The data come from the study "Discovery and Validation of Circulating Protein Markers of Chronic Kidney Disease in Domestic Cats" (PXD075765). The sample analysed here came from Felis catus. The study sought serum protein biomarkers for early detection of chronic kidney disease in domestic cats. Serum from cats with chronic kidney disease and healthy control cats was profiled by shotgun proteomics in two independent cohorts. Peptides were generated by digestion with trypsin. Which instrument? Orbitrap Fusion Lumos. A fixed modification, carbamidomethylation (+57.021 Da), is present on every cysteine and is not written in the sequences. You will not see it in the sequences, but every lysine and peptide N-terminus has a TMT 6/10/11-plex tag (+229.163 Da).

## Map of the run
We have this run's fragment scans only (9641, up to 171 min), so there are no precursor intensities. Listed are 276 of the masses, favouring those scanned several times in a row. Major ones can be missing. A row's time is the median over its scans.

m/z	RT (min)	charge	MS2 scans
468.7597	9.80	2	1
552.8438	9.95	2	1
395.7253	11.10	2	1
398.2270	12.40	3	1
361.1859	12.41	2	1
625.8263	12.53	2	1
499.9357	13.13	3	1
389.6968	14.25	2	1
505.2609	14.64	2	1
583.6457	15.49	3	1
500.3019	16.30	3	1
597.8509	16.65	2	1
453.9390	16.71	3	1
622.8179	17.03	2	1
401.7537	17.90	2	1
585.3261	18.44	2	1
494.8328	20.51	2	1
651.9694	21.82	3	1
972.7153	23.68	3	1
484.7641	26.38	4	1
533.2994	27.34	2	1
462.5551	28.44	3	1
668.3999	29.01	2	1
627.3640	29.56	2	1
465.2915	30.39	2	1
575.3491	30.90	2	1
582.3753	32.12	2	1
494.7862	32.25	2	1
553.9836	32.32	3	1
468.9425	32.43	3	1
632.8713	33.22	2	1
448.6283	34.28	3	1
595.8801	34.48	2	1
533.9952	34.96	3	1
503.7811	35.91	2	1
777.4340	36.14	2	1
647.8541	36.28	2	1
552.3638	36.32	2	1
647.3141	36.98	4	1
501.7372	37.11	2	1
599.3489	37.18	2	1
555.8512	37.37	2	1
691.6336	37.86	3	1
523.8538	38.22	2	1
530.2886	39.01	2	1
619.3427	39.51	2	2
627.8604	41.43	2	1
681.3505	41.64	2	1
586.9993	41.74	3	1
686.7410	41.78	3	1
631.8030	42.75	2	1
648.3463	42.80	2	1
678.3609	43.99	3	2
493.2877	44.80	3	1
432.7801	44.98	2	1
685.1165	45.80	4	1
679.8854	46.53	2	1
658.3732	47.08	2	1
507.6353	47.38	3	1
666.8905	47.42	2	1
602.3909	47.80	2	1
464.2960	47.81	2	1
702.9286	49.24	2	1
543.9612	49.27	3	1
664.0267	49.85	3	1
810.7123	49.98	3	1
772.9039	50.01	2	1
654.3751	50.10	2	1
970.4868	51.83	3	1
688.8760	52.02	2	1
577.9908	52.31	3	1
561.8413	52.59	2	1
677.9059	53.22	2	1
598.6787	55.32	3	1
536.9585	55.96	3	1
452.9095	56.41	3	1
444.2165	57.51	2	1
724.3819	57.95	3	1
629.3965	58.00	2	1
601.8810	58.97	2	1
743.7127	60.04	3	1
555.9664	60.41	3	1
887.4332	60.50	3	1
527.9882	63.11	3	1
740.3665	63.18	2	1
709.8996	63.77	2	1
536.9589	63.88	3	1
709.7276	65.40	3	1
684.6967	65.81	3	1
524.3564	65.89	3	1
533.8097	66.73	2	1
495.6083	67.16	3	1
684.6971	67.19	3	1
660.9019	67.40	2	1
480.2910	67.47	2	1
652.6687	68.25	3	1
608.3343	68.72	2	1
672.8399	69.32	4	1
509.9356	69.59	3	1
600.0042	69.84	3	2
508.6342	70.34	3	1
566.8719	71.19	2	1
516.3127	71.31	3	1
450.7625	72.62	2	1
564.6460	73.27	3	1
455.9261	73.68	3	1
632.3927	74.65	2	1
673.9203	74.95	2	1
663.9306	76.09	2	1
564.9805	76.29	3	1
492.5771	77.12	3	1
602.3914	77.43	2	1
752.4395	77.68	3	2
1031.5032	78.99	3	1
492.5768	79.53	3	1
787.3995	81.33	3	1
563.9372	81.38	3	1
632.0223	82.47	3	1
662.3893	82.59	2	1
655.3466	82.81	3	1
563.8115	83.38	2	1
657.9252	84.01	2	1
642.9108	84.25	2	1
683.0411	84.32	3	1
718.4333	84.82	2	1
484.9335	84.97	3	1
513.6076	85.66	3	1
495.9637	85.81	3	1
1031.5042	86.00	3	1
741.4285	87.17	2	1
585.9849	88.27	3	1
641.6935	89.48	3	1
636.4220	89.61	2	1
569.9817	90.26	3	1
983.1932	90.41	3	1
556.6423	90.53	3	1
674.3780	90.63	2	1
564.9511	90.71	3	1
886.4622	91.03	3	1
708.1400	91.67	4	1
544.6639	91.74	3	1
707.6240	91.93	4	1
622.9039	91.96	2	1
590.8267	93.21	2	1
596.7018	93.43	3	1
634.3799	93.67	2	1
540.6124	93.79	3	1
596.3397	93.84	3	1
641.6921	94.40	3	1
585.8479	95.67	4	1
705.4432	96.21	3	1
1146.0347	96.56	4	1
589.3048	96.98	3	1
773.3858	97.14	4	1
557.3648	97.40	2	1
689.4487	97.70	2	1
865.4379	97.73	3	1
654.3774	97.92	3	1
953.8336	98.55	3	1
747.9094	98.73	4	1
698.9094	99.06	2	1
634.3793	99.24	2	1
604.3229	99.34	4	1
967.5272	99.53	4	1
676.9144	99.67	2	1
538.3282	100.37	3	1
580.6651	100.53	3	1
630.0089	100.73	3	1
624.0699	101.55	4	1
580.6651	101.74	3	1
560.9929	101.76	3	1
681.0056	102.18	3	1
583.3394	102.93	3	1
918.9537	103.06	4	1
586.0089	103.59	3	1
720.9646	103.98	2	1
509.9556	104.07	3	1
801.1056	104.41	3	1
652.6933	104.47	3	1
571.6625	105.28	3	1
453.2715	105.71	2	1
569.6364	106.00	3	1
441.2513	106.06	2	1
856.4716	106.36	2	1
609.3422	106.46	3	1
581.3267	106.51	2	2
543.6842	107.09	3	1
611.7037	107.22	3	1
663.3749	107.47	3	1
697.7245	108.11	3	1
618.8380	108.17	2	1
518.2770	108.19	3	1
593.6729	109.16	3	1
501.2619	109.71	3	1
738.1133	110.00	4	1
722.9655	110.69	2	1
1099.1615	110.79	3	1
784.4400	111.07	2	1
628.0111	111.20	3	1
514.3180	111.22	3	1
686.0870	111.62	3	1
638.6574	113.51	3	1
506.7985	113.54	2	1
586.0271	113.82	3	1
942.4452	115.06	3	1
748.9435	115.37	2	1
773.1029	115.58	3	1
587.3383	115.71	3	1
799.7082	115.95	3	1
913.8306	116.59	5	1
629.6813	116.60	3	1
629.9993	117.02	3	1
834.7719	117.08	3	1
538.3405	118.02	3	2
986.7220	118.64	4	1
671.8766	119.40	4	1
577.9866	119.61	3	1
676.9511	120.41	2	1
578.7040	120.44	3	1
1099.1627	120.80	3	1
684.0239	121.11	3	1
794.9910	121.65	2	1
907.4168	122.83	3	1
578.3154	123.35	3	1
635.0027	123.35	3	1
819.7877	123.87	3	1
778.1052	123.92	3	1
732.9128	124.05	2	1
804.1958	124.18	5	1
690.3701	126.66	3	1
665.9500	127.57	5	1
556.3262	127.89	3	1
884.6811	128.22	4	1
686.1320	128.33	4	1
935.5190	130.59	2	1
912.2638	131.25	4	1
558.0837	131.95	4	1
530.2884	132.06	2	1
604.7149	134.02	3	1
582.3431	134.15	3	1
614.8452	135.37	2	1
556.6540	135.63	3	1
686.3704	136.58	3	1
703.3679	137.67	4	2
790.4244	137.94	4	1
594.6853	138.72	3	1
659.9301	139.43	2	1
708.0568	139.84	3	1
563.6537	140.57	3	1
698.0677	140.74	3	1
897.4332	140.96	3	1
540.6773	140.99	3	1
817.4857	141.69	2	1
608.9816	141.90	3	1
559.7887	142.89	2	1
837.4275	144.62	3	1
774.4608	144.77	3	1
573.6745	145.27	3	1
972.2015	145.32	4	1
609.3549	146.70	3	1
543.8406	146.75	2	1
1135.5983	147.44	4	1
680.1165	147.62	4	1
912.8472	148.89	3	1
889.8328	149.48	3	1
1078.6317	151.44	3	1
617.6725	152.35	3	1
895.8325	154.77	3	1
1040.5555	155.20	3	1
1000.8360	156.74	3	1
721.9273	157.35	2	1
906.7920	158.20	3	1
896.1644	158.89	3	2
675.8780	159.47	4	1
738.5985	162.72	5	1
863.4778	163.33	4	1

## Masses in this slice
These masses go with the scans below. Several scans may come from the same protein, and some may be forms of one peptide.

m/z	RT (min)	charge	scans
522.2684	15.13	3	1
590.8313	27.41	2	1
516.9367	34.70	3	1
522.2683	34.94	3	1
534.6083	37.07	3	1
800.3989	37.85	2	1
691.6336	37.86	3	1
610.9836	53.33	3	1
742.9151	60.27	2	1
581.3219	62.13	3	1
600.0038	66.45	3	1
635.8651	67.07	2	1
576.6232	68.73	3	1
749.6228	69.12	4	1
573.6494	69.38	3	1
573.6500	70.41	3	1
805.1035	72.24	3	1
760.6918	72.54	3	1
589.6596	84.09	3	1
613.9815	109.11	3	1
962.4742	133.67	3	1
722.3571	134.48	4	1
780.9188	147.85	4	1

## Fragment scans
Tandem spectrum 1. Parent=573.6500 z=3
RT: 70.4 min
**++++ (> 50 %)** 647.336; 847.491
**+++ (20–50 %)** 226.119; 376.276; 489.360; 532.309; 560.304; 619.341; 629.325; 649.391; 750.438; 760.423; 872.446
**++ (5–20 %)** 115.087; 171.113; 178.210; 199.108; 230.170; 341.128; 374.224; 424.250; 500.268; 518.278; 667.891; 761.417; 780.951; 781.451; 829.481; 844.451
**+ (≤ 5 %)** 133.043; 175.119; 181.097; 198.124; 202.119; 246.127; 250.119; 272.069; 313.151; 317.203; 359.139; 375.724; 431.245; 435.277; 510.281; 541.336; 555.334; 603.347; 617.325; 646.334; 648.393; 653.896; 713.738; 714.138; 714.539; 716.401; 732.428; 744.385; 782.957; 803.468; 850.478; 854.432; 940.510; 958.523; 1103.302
Fragment matches: 133.043 = immonium C(cam); 171.113 = internal PT-CO; 181.097 = internal PT-H2O; 198.124 = internal PQ-CO; 199.108 = internal PT; 226.119 = internal PQ; 230.170 = cleaved tag; 313.151 = internal SPQ; 317.203 = b1; 341.128 = internal PTC-H2O; 359.139 = internal PTC; 374.224 = b2; 375.724 = y4^2+; 376.276 = y1; 424.250 = y5^2+; 489.360 = y2; 532.309 = a3; 560.304 = b3; 619.341 = a4; 629.325 = b4-H2O; 647.336 = b4; 649.391 = y3; 732.428 = y4-H2O; 744.385 = b5; 750.438 = y4; 829.481 = y5-H2O; 844.451 = a6; 847.491 = y5; 854.432 = b6-H2O; 872.446 = b6; 958.523 = y6-NH3
Possible sequences:
* SGWSPQPTCIK (confidence 0.99)
From: Sushi domain-containing protein (CFH, A0ABI7ZF47)

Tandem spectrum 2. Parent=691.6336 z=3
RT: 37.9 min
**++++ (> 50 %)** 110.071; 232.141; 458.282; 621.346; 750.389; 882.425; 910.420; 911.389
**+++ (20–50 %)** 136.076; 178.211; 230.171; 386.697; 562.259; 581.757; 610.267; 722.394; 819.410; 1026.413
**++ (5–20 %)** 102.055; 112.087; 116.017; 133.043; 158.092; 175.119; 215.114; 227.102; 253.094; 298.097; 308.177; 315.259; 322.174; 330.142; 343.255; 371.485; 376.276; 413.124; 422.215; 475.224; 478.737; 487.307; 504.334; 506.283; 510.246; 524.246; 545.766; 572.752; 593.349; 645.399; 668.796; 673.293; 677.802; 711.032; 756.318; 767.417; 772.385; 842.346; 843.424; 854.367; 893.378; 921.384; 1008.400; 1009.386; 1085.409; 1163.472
Fragment matches: 102.055 = immonium E; 110.071 = immonium H; 112.087 = immonium R-NH3; 133.043 = immonium C(cam); 136.076 = immonium Y; 158.092 = y1-NH3; 175.119 = y1; 215.114 = y2-NH3; 230.171 = cleaved tag; 232.141 = y2; 253.094 = internal HD; 298.097 = internal CH; 315.259 = a1; 330.142 = y3-NH3; 343.255 = b1; 413.124 = internal CHD; 458.282 = b2; 475.224 = y4; 524.246 = b6^2+; 562.259 = y5; 572.752 = b7-H2O^2+; 581.757 = b7^2+; 593.349 = a3; 610.267 = b8^2+; 621.346 = b3; 673.293 = y6-H2O; 722.394 = a4; 750.389 = b4; 756.318 = b10^2+; 854.367 = y7; 882.425 = a5; 893.378 = y8-H2O; 910.420 = b5; 911.389 = y8; 921.384 = b13^2+; 1008.400 = y9-H2O; 1009.386 = y9-NH3; 1026.413 = y9; 1163.472 = y10
Possible sequences:
* LDYECHDGYESQDGR (confidence 0.99)
From: Sushi domain-containing protein (CFH, A0ABI7ZF47)

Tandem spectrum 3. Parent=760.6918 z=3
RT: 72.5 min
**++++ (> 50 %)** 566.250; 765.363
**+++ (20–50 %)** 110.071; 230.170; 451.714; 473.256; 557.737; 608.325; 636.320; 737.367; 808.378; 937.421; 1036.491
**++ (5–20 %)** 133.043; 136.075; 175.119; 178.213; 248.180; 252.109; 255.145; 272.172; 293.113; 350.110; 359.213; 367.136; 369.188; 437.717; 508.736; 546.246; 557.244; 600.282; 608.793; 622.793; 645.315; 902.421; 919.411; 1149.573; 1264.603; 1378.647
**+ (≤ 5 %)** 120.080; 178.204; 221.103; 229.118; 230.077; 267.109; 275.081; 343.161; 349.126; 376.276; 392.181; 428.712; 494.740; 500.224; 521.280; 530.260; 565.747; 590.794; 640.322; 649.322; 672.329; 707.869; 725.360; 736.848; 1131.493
Fragment matches: 110.071 = immonium H; 133.043 = immonium C(cam); 136.075 = immonium Y; 175.119 = y1; 229.118 = internal DL; 230.077 = internal ND; 230.170 = cleaved tag; 252.109 = internal HN; 255.145 = y2-NH3; 267.109 = internal EH; 272.172 = y2; 275.081 = internal CN; 293.113 = internal YE; 343.161 = internal NDL; 359.213 = b1; 367.136 = internal HND; 369.188 = y3-NH3; 392.181 = internal VEY; 451.714 = b5^2+; 473.256 = b2; 500.224 = b6-NH3^2+; 508.736 = b6^2+; 546.246 = y4; 557.244 = b7-H2O^2+; 557.737 = b7-NH3^2+; 566.250 = b7^2+; 608.325 = a3; 622.793 = b8^2+; 636.320 = b3; 645.315 = y5; 672.329 = b9^2+; 736.848 = b10^2+; 737.367 = a4; 765.363 = b4; 808.378 = y6; 902.421 = b5; 919.411 = y7-H2O; 937.421 = y7; 1036.491 = y8; 1131.493 = b7; 1149.573 = y9; 1264.603 = y10; 1378.647 = y11
Possible sequences:
* ENYEHNDLVEYVCNPR (confidence 0.99)
From: Sushi domain-containing protein (CFH, A0ABI7ZF47)

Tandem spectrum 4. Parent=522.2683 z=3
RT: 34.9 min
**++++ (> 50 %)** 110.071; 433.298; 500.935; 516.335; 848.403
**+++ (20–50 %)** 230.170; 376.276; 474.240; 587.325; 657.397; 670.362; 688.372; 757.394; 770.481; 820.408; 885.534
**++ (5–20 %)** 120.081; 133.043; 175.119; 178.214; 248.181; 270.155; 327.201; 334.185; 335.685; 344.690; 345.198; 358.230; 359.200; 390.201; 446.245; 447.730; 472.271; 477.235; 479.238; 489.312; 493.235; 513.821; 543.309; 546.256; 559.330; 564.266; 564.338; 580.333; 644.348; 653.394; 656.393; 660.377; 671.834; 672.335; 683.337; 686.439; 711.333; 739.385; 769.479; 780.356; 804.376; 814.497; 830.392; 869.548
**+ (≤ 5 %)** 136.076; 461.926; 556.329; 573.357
Fragment matches: 110.071 = immonium H; 133.043 = immonium C(cam); 230.170 = cleaved tag; 327.201 = y4-CH4SO^2+; 345.198 = b1; 359.200 = y4^2+; 376.276 = y1; 433.298 = y2; 446.245 = a2; 474.240 = b2; 493.235 = b6^2+; 500.935 = prec-CH4SO^3+; 516.335 = y3-CH4SO; 559.330 = a3; 580.333 = y3; 587.325 = b3; 653.394 = y4-CH4SO; 660.377 = a4; 670.362 = b4-H2O; 688.372 = b4; 820.408 = a5; 830.392 = b5-H2O; 848.403 = b5
Possible sequences:
* DEITCHM(ox)GK (confidence 0.99)
From: Sushi domain-containing protein (CFH, A0ABI7ZF47)

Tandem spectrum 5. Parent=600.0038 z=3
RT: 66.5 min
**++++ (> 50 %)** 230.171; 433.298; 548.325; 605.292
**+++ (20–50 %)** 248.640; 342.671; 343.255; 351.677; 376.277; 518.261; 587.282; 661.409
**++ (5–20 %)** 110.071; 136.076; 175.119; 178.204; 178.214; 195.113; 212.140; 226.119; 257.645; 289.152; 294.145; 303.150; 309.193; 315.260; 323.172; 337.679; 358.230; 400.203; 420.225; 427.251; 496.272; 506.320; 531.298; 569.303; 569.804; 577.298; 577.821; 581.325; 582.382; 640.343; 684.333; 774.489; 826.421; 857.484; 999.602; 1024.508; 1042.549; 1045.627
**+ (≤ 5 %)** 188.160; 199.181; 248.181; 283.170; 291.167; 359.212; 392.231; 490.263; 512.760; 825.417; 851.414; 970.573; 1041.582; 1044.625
Fragment matches: 195.113 = internal PP; 226.119 = internal PQ; 230.171 = cleaved tag; 323.172 = internal PPQ; 358.230 = b1; 376.277 = y1; 420.225 = internal PPPQ; 433.298 = y2; 490.263 = a2; 518.261 = b2; 531.298 = y3-NH3; 548.325 = y3; 577.298 = a3; 587.282 = b3-H2O; 605.292 = b3; 661.409 = y4; 684.333 = b4-H2O; 774.489 = y5; 999.602 = y7; 1024.508 = b7
Possible sequences:
* QCSPPPQLLN(deam)GK (confidence 0.99)
From: Sushi domain-containing protein (CFH, A0ABI7ZF47)

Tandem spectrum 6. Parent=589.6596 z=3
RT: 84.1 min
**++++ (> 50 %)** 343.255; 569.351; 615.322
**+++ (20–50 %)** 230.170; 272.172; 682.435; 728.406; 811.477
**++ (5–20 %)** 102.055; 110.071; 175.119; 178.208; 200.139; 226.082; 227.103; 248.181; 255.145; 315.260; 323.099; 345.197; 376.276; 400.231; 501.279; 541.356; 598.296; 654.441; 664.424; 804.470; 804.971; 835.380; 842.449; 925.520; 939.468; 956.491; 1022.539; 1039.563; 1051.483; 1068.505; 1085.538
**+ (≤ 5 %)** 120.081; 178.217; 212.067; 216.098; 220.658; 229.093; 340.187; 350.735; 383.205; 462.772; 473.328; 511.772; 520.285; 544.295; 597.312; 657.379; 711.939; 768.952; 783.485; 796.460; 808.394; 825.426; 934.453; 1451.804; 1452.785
Fragment matches: 102.055 = immonium E; 175.119 = y1; 216.098 = internal NT; 227.103 = internal PE; 229.093 = internal NN; 230.170 = cleaved tag; 255.145 = y2-NH3; 272.172 = y2; 315.260 = a1; 340.187 = internal PEI; 343.255 = b1; 383.205 = y3-NH3; 400.231 = y3; 501.279 = y4; 541.356 = a3; 569.351 = b3; 597.312 = y5-H2O; 598.296 = y5-NH3; 615.322 = y5; 654.441 = a4; 664.424 = b4-H2O; 682.435 = b4; 728.406 = y6; 783.485 = a5; 811.477 = b5; 825.426 = y7-NH3; 842.449 = y7; 925.520 = b6; 939.468 = y8-NH3; 956.491 = y8; 1022.539 = b7-NH3; 1039.563 = b7; 1068.505 = y9-NH3; 1085.538 = y9
Possible sequences:
* IPEIENNLNTQPR (confidence 0.99)
From: Sushi domain-containing protein (CFH, A0ABI7ZF47)

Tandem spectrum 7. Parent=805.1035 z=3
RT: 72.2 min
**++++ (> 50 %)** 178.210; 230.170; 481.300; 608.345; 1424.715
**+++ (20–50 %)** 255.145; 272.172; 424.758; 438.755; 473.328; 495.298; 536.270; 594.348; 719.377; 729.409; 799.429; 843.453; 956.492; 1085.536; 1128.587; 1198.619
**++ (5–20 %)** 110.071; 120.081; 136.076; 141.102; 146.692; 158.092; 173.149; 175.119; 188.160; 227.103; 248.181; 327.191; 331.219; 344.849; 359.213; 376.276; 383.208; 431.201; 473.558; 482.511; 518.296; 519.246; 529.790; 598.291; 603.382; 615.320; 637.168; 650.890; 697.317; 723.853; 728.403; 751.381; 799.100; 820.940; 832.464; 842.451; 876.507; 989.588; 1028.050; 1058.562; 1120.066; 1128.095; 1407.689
Relative to scan 6, this peptide measures about 646.33 Da heavier. Shared peaks include scan 6's y1, y2, y5, y6, y7, y8 and y9. Moved by the same mass: that scan's b1 to 989.588 (b4 here).
Fragment matches: 158.092 = y1-NH3; 175.119 = y1; 227.103 = internal PE; 230.170 = cleaved tag; 255.145 = y2-NH3; 272.172 = y2; 331.219 = a1; 359.213 = b1; 383.208 = y3-NH3; 438.755 = b3^2+; 495.298 = b4^2+; 518.296 = internal CK; 519.246 = b2; 598.291 = y5-NH3; 608.345 = b6^2+; 615.320 = y5; 697.317 = internal PEIENN; 728.403 = y6; 729.409 = b8^2+; 799.100 = prec-H2O^3+; 799.429 = prec-NH3^3+; 842.451 = y7; 843.453 = b10^2+; 876.507 = b3; 956.492 = y8; 989.588 = b4; 1028.050 = y15^2+; 1085.536 = y9; 1198.619 = y10; 1407.689 = y12-NH3; 1424.715 = y12
Possible sequences:
* ECKIPEIENNLNTQPR (confidence 0.99)
From: Sushi domain-containing protein (CFH, A0ABI7ZF47)

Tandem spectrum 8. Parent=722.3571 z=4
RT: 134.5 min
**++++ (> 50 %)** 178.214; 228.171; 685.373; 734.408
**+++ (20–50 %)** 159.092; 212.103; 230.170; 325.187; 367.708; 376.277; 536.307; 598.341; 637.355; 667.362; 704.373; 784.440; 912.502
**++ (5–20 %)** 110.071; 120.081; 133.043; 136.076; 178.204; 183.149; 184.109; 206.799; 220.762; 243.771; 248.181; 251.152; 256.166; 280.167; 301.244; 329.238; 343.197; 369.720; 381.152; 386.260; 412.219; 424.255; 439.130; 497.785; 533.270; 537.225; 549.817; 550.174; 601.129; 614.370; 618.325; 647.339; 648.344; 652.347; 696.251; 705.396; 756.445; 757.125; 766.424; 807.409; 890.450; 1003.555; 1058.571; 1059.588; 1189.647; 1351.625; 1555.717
Fragment matches: 120.081 = immonium F; 133.043 = immonium C(cam); 136.076 = immonium Y; 159.092 = immonium W; 184.109 = internal PN-CO; 212.103 = internal PN; 230.170 = cleaved tag; 301.244 = a1; 325.187 = internal PNL; 329.238 = b1; 367.708 = y4^2+; 376.277 = y1; 386.260 = b2; 412.219 = internal SPNL; 439.130 = internal CYD; 536.307 = y2; 598.341 = b4; 637.355 = y3; 667.362 = b5-H2O; 685.373 = b5; 734.408 = y4; 756.445 = a6; 766.424 = b6-H2O; 784.440 = b6; 912.502 = b7
Possible sequences:
* VGPDSVQCYDFGWSPNLPTCK as its M+1 isotope (confidence 0.98)
From: Sushi domain-containing protein (CFH, A0ABI7ZF47)

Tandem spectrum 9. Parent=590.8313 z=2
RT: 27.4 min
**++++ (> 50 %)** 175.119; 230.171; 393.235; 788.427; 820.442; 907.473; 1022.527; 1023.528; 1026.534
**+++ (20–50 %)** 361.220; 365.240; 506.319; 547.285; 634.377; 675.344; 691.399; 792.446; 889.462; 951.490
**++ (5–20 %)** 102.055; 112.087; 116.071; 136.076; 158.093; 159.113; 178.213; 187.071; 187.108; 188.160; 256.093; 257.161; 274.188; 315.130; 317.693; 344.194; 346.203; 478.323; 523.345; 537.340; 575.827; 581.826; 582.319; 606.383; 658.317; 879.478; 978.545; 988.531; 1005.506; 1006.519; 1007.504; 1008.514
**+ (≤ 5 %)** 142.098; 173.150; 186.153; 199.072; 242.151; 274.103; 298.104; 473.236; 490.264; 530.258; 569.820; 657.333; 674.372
Fragment matches: 102.055 = immonium E; 112.087 = immonium R-NH3; 136.076 = immonium Y; 158.093 = y1-NH3; 159.113 = internal SV-CO; 175.119 = y1; 187.071 = internal GE; 187.108 = internal SV; 230.171 = cleaved tag; 242.151 = internal IQ; 256.093 = internal GES-H2O; 257.161 = y2-NH3; 274.103 = internal GES; 274.188 = y2; 315.130 = internal QGE; 344.194 = y3-NH3; 361.220 = y3; 365.240 = a1; 393.235 = b1; 473.236 = y4-NH3; 478.323 = a2; 490.264 = y4; 506.319 = b2; 530.258 = y5-NH3; 547.285 = y5; 581.826 = prec-H2O^2+; 582.319 = prec-NH3^2+; 606.383 = a3; 634.377 = b3; 657.333 = y6-H2O; 658.317 = y6-NH3; 674.372 = b4-NH3; 675.344 = y6; 691.399 = b4; 788.427 = y7; 792.446 = a5; 820.442 = b5; 879.478 = a6; 889.462 = b6-H2O; 907.473 = b6; 988.531 = b7-H2O
Possible sequences:
* YIQGESVR (confidence 0.99)
From: Sushi domain-containing protein (CFH, A0ABI7ZF47)

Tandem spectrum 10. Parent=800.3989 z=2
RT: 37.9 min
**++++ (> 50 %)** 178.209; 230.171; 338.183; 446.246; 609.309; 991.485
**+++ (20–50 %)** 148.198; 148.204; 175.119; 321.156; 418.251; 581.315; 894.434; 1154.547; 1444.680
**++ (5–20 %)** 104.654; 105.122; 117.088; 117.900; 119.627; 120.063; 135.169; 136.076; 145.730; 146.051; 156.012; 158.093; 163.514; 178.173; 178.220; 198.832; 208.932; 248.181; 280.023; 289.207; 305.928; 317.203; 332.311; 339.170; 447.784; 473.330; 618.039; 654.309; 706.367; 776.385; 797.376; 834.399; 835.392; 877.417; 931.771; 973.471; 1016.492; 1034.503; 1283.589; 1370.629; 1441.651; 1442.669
Fragment matches: 136.076 = immonium Y; 158.093 = y1-NH3; 175.119 = y1; 230.171 = cleaved tag; 289.207 = a1; 317.203 = b1; 321.156 = y2-NH3; 338.183 = y2; 339.170 = internal PPGS; 418.251 = a2; 446.246 = b2; 581.315 = a3; 609.309 = b3; 706.367 = b4; 797.376 = y7; 894.434 = y8; 973.471 = y9-H2O; 991.485 = y9; 1016.492 = b8-H2O; 1034.503 = b8; 1154.547 = y10; 1283.589 = y11
Possible sequences:
* SEYPPGSSVEYR (confidence 0.99)
From: Sushi domain-containing protein (CFH, A0ABI7ZF47)

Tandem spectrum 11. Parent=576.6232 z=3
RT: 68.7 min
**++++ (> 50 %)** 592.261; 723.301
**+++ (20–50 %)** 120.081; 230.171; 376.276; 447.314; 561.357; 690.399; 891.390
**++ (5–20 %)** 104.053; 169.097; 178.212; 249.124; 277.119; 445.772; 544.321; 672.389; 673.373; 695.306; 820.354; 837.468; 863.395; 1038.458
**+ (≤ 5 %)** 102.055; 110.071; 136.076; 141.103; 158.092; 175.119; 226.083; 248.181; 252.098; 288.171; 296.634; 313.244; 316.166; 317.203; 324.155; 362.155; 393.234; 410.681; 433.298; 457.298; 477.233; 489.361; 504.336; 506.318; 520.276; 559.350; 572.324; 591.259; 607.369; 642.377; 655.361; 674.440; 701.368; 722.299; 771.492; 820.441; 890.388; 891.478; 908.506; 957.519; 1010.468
Fragment matches: 102.055 = immonium E; 104.053 = immonium M; 120.081 = immonium F; 141.103 = internal PA-CO; 169.097 = internal PA; 230.171 = cleaved tag; 249.124 = internal FE-CO; 277.119 = internal FE; 316.166 = internal PAF; 317.203 = b1; 376.276 = y1; 447.314 = y2; 477.233 = b2; 561.357 = y3; 592.261 = b3; 672.389 = y4-H2O; 673.373 = y4-NH3; 690.399 = y4; 695.306 = a4; 723.301 = b4; 820.354 = b5; 820.441 = y5-NH3; 837.468 = y5; 863.395 = a6; 891.390 = b6; 891.478 = y6-NH3; 908.506 = y6; 1010.468 = a7; 1038.458 = b7
Possible sequences:
* SCDMPAFENAK (confidence 0.99)
From: Sushi domain-containing protein (CFH, A0ABI7ZF47)

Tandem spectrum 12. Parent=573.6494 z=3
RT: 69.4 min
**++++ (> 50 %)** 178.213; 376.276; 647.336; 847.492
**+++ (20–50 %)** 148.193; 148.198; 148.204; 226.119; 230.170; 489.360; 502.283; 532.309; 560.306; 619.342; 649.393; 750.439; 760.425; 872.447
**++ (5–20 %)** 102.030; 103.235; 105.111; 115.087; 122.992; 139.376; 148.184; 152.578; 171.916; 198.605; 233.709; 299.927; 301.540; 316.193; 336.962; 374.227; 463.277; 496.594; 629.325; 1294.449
Same precursor as scan 1. The peaks in common include scan 1's b3, b4, b6, y1, y2, y3, y4 and y5.
Fragment matches: 226.119 = internal PQ; 230.170 = cleaved tag; 374.227 = b2; 376.276 = y1; 489.360 = y2; 532.309 = a3; 560.306 = b3; 619.342 = a4; 629.325 = b4-H2O; 647.336 = b4; 649.393 = y3; 750.439 = y4; 847.492 = y5; 872.447 = b6
Possible sequences:
* SGWSPQPTCIK (confidence 0.99)
From: Sushi domain-containing protein (CFH, A0ABI7ZF47)

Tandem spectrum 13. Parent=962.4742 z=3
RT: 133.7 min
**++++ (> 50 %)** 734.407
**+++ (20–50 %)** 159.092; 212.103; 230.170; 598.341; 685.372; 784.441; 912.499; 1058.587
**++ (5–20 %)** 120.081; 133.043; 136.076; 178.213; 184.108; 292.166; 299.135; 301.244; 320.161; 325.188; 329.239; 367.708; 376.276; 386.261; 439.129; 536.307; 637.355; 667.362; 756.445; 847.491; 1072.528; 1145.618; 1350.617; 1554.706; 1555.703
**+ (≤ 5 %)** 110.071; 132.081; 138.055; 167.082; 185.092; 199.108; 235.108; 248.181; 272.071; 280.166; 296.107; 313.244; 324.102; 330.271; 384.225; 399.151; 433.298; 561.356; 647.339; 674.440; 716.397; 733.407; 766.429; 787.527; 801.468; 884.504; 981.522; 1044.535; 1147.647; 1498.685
Fragment matches: 120.081 = immonium F; 133.043 = immonium C(cam); 136.076 = immonium Y; 159.092 = immonium W; 167.082 = internal SP-H2O; 184.108 = internal PN-CO; 185.092 = internal SP; 199.108 = internal PT; 212.103 = internal PN; 230.170 = cleaved tag; 296.107 = internal CY-CO; 299.135 = internal SPN; 301.244 = a1; 324.102 = internal CY; 325.188 = internal PNL; 329.239 = b1; 367.708 = y4^2+; 376.276 = y1; 386.261 = b2; 439.129 = internal CYD; 536.307 = y2; 598.341 = b4; 637.355 = y3; 667.362 = b5-H2O; 685.372 = b5; 716.397 = y4-H2O; 734.407 = y4; 756.445 = a6; 766.429 = b6-H2O; 784.441 = b6; 847.491 = y5; 884.504 = a7; 912.499 = b7; 1044.535 = a8; 1058.587 = y7; 1072.528 = b8; 1145.618 = y8; 1350.617 = b10; 1554.706 = b12; 1555.703 = b12 13C
Possible sequences:
* VGPDSVQCYDFGWSPNLPTCK (confidence 0.99)
From: Sushi domain-containing protein (CFH, A0ABI7ZF47)

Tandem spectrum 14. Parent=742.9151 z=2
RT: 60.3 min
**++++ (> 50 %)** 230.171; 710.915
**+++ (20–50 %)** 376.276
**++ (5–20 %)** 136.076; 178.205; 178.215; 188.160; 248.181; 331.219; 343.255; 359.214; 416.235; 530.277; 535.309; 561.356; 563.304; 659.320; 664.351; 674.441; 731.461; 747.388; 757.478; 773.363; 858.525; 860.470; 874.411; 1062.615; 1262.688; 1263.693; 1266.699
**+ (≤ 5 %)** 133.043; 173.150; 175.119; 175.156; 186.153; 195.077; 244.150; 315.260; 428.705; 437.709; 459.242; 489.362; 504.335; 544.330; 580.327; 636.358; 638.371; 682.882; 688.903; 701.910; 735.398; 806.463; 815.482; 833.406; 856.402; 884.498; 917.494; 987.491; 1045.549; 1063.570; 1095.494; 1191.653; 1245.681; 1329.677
Fragment matches: 230.171 = cleaved tag; 331.219 = a1; 359.214 = b1; 376.276 = y1; 416.235 = b2; 504.335 = y2; 544.330 = y3-NH3; 561.356 = y3; 563.304 = b3; 636.358 = a4; 664.351 = b4; 674.441 = y4; 710.915 = prec-CH4SO^2+; 747.388 = b5-CH4SO; 757.478 = y5-CH4SO; 858.525 = y6-CH4SO; 860.470 = b6-CH4SO; 917.494 = b7-CH4SO; 1045.549 = b8-CH4SO; 1062.615 = y8-CH4SO
Possible sequences:
* EGFTM(ox)IGQK (confidence 0.99)
From: Sushi domain-containing protein (CFH, A0ABI7ZF47)

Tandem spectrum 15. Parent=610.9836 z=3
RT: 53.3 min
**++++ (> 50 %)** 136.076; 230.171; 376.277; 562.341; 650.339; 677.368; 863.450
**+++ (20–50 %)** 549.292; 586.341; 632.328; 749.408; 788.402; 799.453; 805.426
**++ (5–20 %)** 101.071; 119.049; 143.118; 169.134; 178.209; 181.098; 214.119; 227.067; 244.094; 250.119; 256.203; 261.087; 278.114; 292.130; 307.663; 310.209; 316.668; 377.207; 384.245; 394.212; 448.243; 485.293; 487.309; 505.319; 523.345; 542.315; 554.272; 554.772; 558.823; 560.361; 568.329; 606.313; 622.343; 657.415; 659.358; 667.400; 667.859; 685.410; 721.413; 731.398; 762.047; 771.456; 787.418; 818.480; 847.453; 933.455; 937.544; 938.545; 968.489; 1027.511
Fragment matches: 101.071 = immonium Q; 136.076 = immonium Y; 214.119 = internal VN; 230.171 = cleaved tag; 244.094 = internal QD; 250.119 = internal NY-CO; 278.114 = internal NY; 292.130 = internal YQ; 376.277 = y1; 377.207 = b1; 384.245 = b2-CH4SO; 394.212 = y5-H2O^2+; 448.243 = b2; 485.293 = b3-CH4SO; 487.309 = y2-H2O; 505.319 = y2; 549.292 = b3; 562.341 = y3; 586.341 = b4-CH4SO; 622.343 = a4; 632.328 = b4-H2O; 650.339 = b4; 659.358 = y4-H2O; 677.368 = y4; 685.410 = b5-CH4SO; 721.413 = a5; 731.398 = b5-H2O; 749.408 = b5; 787.418 = y5-H2O; 788.402 = y5-NH3; 799.453 = b6-CH4SO; 805.426 = y5; 863.450 = b6; 968.489 = y6
Possible sequences:
* M(ox)ATTVNYQDGEK (confidence 0.99)
From: Sushi domain-containing protein (CFH, A0ABI7ZF47)

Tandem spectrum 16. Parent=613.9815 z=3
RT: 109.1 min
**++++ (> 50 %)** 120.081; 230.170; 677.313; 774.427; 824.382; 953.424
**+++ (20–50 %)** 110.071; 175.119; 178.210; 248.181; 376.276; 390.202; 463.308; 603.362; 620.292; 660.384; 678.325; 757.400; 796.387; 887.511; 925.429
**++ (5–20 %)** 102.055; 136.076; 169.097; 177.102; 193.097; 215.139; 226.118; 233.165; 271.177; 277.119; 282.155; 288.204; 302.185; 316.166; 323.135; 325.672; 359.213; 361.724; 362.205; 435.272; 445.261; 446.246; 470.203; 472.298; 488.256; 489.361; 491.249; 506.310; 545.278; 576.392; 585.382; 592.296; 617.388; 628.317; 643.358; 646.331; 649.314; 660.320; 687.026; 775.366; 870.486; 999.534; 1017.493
Fragment matches: 102.055 = immonium E; 120.081 = immonium F; 169.097 = internal PA; 175.119 = y1; 226.118 = internal GPA; 230.170 = cleaved tag; 271.177 = y2-NH3; 277.119 = internal FE; 288.204 = y2; 302.185 = y5^2+; 316.166 = internal PAF; 362.205 = a1; 390.202 = b1; 435.272 = y3; 491.249 = b2; 506.310 = y4; 592.296 = a3; 603.362 = y5; 620.292 = b3; 643.358 = y6-NH3; 649.314 = a4; 660.384 = y6; 677.313 = b4; 757.400 = y7-NH3; 774.427 = y7; 796.387 = a5; 824.382 = b5; 870.486 = y8-NH3; 887.511 = y8; 925.429 = a6; 953.424 = b6; 999.534 = y9-NH3
Possible sequences:
* CTEGFEINGPAFIR (confidence 0.99)
From: Sushi domain-containing protein (CFH, A0ABI7ZF47)

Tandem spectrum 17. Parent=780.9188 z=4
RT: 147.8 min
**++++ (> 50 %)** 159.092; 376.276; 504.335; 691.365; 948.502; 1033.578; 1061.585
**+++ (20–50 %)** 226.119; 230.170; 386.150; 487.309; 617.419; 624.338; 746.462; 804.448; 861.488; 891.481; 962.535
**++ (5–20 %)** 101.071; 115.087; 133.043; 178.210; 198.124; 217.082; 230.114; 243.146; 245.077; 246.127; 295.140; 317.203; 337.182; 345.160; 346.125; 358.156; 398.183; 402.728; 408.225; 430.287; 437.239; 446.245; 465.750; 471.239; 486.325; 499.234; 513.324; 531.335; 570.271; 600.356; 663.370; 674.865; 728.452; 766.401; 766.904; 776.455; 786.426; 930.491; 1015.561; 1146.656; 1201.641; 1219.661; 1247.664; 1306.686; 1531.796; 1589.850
Fragment matches: 101.071 = immonium Q; 133.043 = immonium C(cam); 159.092 = immonium W; 198.124 = internal PQ-CO; 217.082 = internal TD; 226.119 = internal PQ; 230.114 = internal TQ; 230.170 = cleaved tag; 245.077 = internal DE; 317.203 = b1; 345.160 = internal CIA; 346.125 = internal TDE; 376.276 = y1; 386.150 = internal PQC; 430.287 = b2; 486.325 = y2-H2O; 487.309 = y2-NH3; 499.234 = internal LPQC; 504.335 = y2; 513.324 = b3-H2O; 531.335 = b3; 570.271 = internal PQCIA; 617.419 = y3; 663.370 = a4; 691.365 = b4; 728.452 = y4-H2O; 746.462 = y4; 766.401 = y11^2+; 766.904 = y11^2+ 13C; 776.455 = a5; 804.448 = b5; 861.488 = y5; 891.481 = b6; 930.491 = b7-H2O; 948.502 = b7; 962.535 = y6; 1015.561 = y7-H2O; 1033.578 = y7; 1061.585 = b8; 1146.656 = y8; 1247.664 = b9; 1306.686 = y9; 1531.796 = y11; 1589.850 = b12
Possible sequences:
* SITCISGLWTQLPQCIATDELQK (confidence 0.99)
From: Sushi domain-containing protein (CFH, A0ABI7ZF47)

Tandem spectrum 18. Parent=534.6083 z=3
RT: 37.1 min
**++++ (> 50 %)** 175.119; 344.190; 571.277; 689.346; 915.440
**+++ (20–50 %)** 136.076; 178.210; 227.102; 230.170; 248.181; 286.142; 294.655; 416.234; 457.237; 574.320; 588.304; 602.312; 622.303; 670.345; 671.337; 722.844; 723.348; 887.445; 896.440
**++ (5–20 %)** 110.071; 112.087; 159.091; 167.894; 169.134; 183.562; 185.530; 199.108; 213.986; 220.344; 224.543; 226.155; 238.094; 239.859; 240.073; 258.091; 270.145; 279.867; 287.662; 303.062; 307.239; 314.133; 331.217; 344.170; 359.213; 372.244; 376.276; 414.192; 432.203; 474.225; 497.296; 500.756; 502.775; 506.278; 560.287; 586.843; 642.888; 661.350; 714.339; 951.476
Fragment matches: 112.087 = immonium R-NH3; 159.091 = immonium W; 175.119 = y1; 199.108 = internal PE-CO; 227.102 = internal PE; 230.170 = cleaved tag; 258.091 = internal PC; 286.142 = y4-NH3^2+; 294.655 = y4^2+; 314.133 = internal SPE; 331.217 = y2; 344.190 = y5^2+; 359.213 = b1; 414.192 = internal PCR; 416.234 = b2; 457.237 = y7^2+; 474.225 = y3-NH3; 500.756 = y8^2+; 571.277 = y4-NH3; 574.320 = a3; 588.304 = y4; 602.312 = b3; 622.303 = y10^2+; 661.350 = a4; 670.345 = y5-NH3; 671.337 = b4-H2O; 689.346 = b4; 887.445 = a6; 896.440 = y7-NH3; 915.440 = b6
Possible sequences:
* EGWSPEVPCRR (confidence 0.99)
From: Sushi domain-containing protein (CFH, A0ABI7ZF47)

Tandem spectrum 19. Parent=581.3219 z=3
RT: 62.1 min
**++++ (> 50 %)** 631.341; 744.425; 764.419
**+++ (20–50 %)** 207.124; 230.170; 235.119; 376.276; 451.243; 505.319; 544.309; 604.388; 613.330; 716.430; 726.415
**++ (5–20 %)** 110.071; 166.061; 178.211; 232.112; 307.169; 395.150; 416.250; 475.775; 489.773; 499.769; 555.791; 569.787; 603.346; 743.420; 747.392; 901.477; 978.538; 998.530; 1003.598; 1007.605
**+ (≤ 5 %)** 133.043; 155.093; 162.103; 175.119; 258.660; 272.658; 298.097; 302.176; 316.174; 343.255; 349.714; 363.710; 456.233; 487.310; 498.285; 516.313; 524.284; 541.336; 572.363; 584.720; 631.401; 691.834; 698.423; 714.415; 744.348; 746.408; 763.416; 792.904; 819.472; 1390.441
Fragment matches: 110.071 = immonium H; 133.043 = immonium C(cam); 207.124 = internal PH-CO; 230.170 = cleaved tag; 235.119 = internal PH; 298.097 = internal HC; 376.276 = y1; 395.150 = internal PHC; 416.250 = b1; 451.243 = y5^2+; 487.310 = y2-H2O; 489.773 = b6^2+; 499.769 = y6^2+; 505.319 = y2; 516.313 = a2; 544.309 = b2; 569.787 = b7^2+; 603.346 = a3; 604.388 = y3; 613.330 = b3-H2O; 631.341 = b3; 716.430 = a4; 726.415 = b4-H2O; 744.425 = b4; 746.408 = y4-H2O; 747.392 = y4-NH3; 764.419 = y4; 901.477 = y5; 978.538 = b6; 998.530 = y6
Possible sequences:
* WQSIPHCVEK (confidence 0.99)
From: Sushi domain-containing protein (CFH, A0ABI7ZF47)

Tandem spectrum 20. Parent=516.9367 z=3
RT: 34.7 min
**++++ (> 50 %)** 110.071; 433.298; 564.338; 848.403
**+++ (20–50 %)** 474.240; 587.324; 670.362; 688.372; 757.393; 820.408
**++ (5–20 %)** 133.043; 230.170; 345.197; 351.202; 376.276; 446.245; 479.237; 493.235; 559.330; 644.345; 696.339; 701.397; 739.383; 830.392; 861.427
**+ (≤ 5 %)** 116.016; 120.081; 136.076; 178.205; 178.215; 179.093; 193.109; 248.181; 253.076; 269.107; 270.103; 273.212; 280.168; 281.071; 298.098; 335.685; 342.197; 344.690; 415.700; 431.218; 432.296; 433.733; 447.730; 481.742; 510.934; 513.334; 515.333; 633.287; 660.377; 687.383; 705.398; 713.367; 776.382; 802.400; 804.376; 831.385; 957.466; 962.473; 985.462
Compared with scan 4, this peptide measures about 15.99 Da lighter. Recurring here: that scan's b1, b2, b3, b4, b5, b6^2+, y1 and y2. Moved by the same mass, divided by the ion's charge: scan 4's y3 to 564.338, y4^2+ to 351.202.
Fragment matches: 110.071 = immonium H; 133.043 = immonium C(cam); 230.170 = cleaved tag; 269.107 = internal HM; 270.103 = internal CH-CO; 298.098 = internal CH; 345.197 = b1; 351.202 = y4^2+; 376.276 = y1; 431.218 = y5^2+; 433.298 = y2; 446.245 = a2; 474.240 = b2; 481.742 = y6^2+; 493.235 = b6^2+; 510.934 = prec-H2O^3+; 559.330 = a3; 564.338 = y3; 587.324 = b3; 660.377 = a4; 670.362 = b4-H2O; 688.372 = b4; 701.397 = y4; 820.408 = a5; 830.392 = b5-H2O; 848.403 = b5; 861.427 = y5; 957.466 = a6; 962.473 = y6; 985.462 = b6
Possible sequences:
* DEITCHMGK (confidence 0.99)
From: Sushi domain-containing protein (CFH, A0ABI7ZF47)

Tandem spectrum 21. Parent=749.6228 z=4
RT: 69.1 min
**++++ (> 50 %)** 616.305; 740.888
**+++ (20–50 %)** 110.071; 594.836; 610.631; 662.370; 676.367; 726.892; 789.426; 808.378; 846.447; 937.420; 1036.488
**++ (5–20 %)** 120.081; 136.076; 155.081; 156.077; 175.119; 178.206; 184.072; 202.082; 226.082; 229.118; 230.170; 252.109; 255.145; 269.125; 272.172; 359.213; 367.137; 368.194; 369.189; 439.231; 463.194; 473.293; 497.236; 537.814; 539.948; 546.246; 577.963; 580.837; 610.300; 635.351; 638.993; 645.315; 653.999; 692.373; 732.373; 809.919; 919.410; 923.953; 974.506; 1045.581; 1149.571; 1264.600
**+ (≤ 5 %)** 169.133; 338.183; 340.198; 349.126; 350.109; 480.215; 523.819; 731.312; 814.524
Compared with scan 3, this peptide measures about 715.41 Da heavier. The peaks in common include that scan's y2, y4, y5, y6, y7, y8, y9 and y10. Moved by the same mass, divided by the ion's charge: that scan's b7^2+ to 923.953 (b11^2+ here).
Fragment matches: 110.071 = immonium H; 136.076 = immonium Y; 175.119 = y1; 229.118 = internal DL; 230.170 = cleaved tag; 252.109 = internal HN; 255.145 = y2-NH3; 272.172 = y2; 359.213 = b1; 367.137 = internal HND; 369.189 = y3-NH3; 473.293 = b4^2+; 537.814 = b5^2+; 539.948 = b9^3+; 546.246 = y4; 577.963 = b10^3+; 594.836 = b6^2+; 616.305 = b11^3+; 645.315 = y5; 653.999 = b12^3+; 676.367 = b7^2+; 732.373 = b8-NH3^2+; 740.888 = b8^2+; 808.378 = y6; 919.410 = y7-H2O; 923.953 = b11^2+; 937.420 = y7; 1036.488 = y8; 1149.571 = y9; 1264.600 = y10
Possible sequences:
* ETQKENYEHNDLVEYVCNPR (confidence 0.99)
From: Sushi domain-containing protein (CFH, A0ABI7ZF47)

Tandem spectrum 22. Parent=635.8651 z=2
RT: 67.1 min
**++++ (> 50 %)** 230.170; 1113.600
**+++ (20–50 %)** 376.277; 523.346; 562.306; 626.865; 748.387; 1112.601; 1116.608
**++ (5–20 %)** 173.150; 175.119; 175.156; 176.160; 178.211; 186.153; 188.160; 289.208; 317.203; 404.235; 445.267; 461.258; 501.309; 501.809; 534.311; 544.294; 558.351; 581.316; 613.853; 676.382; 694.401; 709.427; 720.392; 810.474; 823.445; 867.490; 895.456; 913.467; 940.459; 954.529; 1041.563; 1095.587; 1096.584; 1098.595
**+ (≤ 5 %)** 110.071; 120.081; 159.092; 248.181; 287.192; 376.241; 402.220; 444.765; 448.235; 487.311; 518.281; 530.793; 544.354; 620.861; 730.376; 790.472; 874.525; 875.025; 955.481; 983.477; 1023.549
Fragment matches: 120.081 = immonium F; 159.092 = immonium W; 230.170 = cleaved tag; 289.208 = a1; 317.203 = b1; 376.241 = a2; 376.277 = y1; 404.235 = b2; 461.258 = b3; 523.346 = y2; 534.311 = a4; 544.294 = b4-H2O; 562.306 = b4; 626.865 = prec-H2O^2+; 709.427 = y3; 720.392 = a5; 730.376 = b5-H2O; 748.387 = b5; 810.474 = y4; 867.490 = y5; 895.456 = b6; 954.529 = y6
Possible sequences:
* SSGTWFK (confidence 0.99)
From: Sushi domain-containing protein (CFH, A0ABI7ZF47)

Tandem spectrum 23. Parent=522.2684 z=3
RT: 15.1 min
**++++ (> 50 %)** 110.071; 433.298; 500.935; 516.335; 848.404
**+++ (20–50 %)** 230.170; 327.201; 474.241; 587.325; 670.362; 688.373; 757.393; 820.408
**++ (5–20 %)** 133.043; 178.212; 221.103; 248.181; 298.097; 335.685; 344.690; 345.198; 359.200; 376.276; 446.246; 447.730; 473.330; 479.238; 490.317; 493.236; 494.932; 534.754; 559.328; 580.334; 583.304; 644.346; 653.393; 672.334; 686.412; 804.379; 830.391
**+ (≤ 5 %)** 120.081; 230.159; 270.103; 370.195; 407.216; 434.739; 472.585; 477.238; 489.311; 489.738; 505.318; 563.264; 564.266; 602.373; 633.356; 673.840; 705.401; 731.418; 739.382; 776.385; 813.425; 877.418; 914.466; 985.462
Same precursor as scan 4, but 20 min earlier. Shared peaks include scan 4's b3, b4, b5, b6^2+, y1, y2, y3 and y4^2+.
Fragment matches: 110.071 = immonium H; 133.043 = immonium C(cam); 230.170 = cleaved tag; 270.103 = internal CH-CO; 298.097 = internal CH; 327.201 = y4-CH4SO^2+; 345.198 = b1; 359.200 = y4^2+; 376.276 = y1; 433.298 = y2; 446.246 = a2; 474.241 = b2; 489.738 = y6^2+; 493.236 = b6^2+; 500.935 = prec-CH4SO^3+; 516.335 = y3-CH4SO; 559.328 = a3; 580.334 = y3; 587.325 = b3; 653.393 = y4-CH4SO; 670.362 = b4-H2O; 688.373 = b4; 813.425 = y5-CH4SO; 820.408 = a5; 830.391 = b5-H2O; 848.404 = b5; 877.418 = y5; 985.462 = b6
Possible sequences:
* DEITCHM(ox)GK (confidence 0.99)
From: Sushi domain-containing protein (CFH, A0ABI7ZF47)

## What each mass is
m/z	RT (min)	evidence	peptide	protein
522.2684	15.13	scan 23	DEITCHM(ox)GK	CFH
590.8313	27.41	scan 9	YIQGESVR	CFH
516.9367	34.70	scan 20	DEITCHMGK	CFH
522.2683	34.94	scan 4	DEITCHM(ox)GK	CFH
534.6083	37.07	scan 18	EGWSPEVPCRR	CFH
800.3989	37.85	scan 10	SEYPPGSSVEYR	CFH
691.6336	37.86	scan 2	LDYECHDGYESQDGR	CFH
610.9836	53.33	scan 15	M(ox)ATTVNYQDGEK	CFH
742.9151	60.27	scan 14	EGFTM(ox)IGQK	CFH
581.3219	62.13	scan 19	WQSIPHCVEK	CFH
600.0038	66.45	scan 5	QCSPPPQLLN(deam)GK	CFH
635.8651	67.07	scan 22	SSGTWFK	CFH
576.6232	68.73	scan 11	SCDMPAFENAK	CFH
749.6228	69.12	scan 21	ETQKENYEHNDLVEYVCNPR	CFH
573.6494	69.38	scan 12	SGWSPQPTCIK	CFH
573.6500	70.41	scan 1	SGWSPQPTCIK	CFH
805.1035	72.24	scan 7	ECKIPEIENNLNTQPR	CFH
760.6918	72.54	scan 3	ENYEHNDLVEYVCNPR	CFH
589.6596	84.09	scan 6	IPEIENNLNTQPR	CFH
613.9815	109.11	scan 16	CTEGFEINGPAFIR	CFH
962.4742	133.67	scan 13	VGPDSVQCYDFGWSPNLPTCK	CFH
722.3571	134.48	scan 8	VGPDSVQCYDFGWSPNLPTCK as its M+1 isotope	CFH
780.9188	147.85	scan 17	SITCISGLWTQLPQCIATDELQK	CFH

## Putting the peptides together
- Scans 1, 2, 3, 4, 5, 6, 7, 8, 9, 10, 11, 12, 13, 14, 15, 16, 17, 18, 19, 20, 21, 22 and 23: 19 peptides of Sushi domain-containing protein (CFH, A0ABI7ZF47). These scans cover residues 377-387, 406-413, 497-518, 521-527, 532-546, 567-582, 603-623, 628-639, 642-661, 721-752, 822-833, 857-866, 918-926, 966-979 and 1074-1085 of its 1181 residues.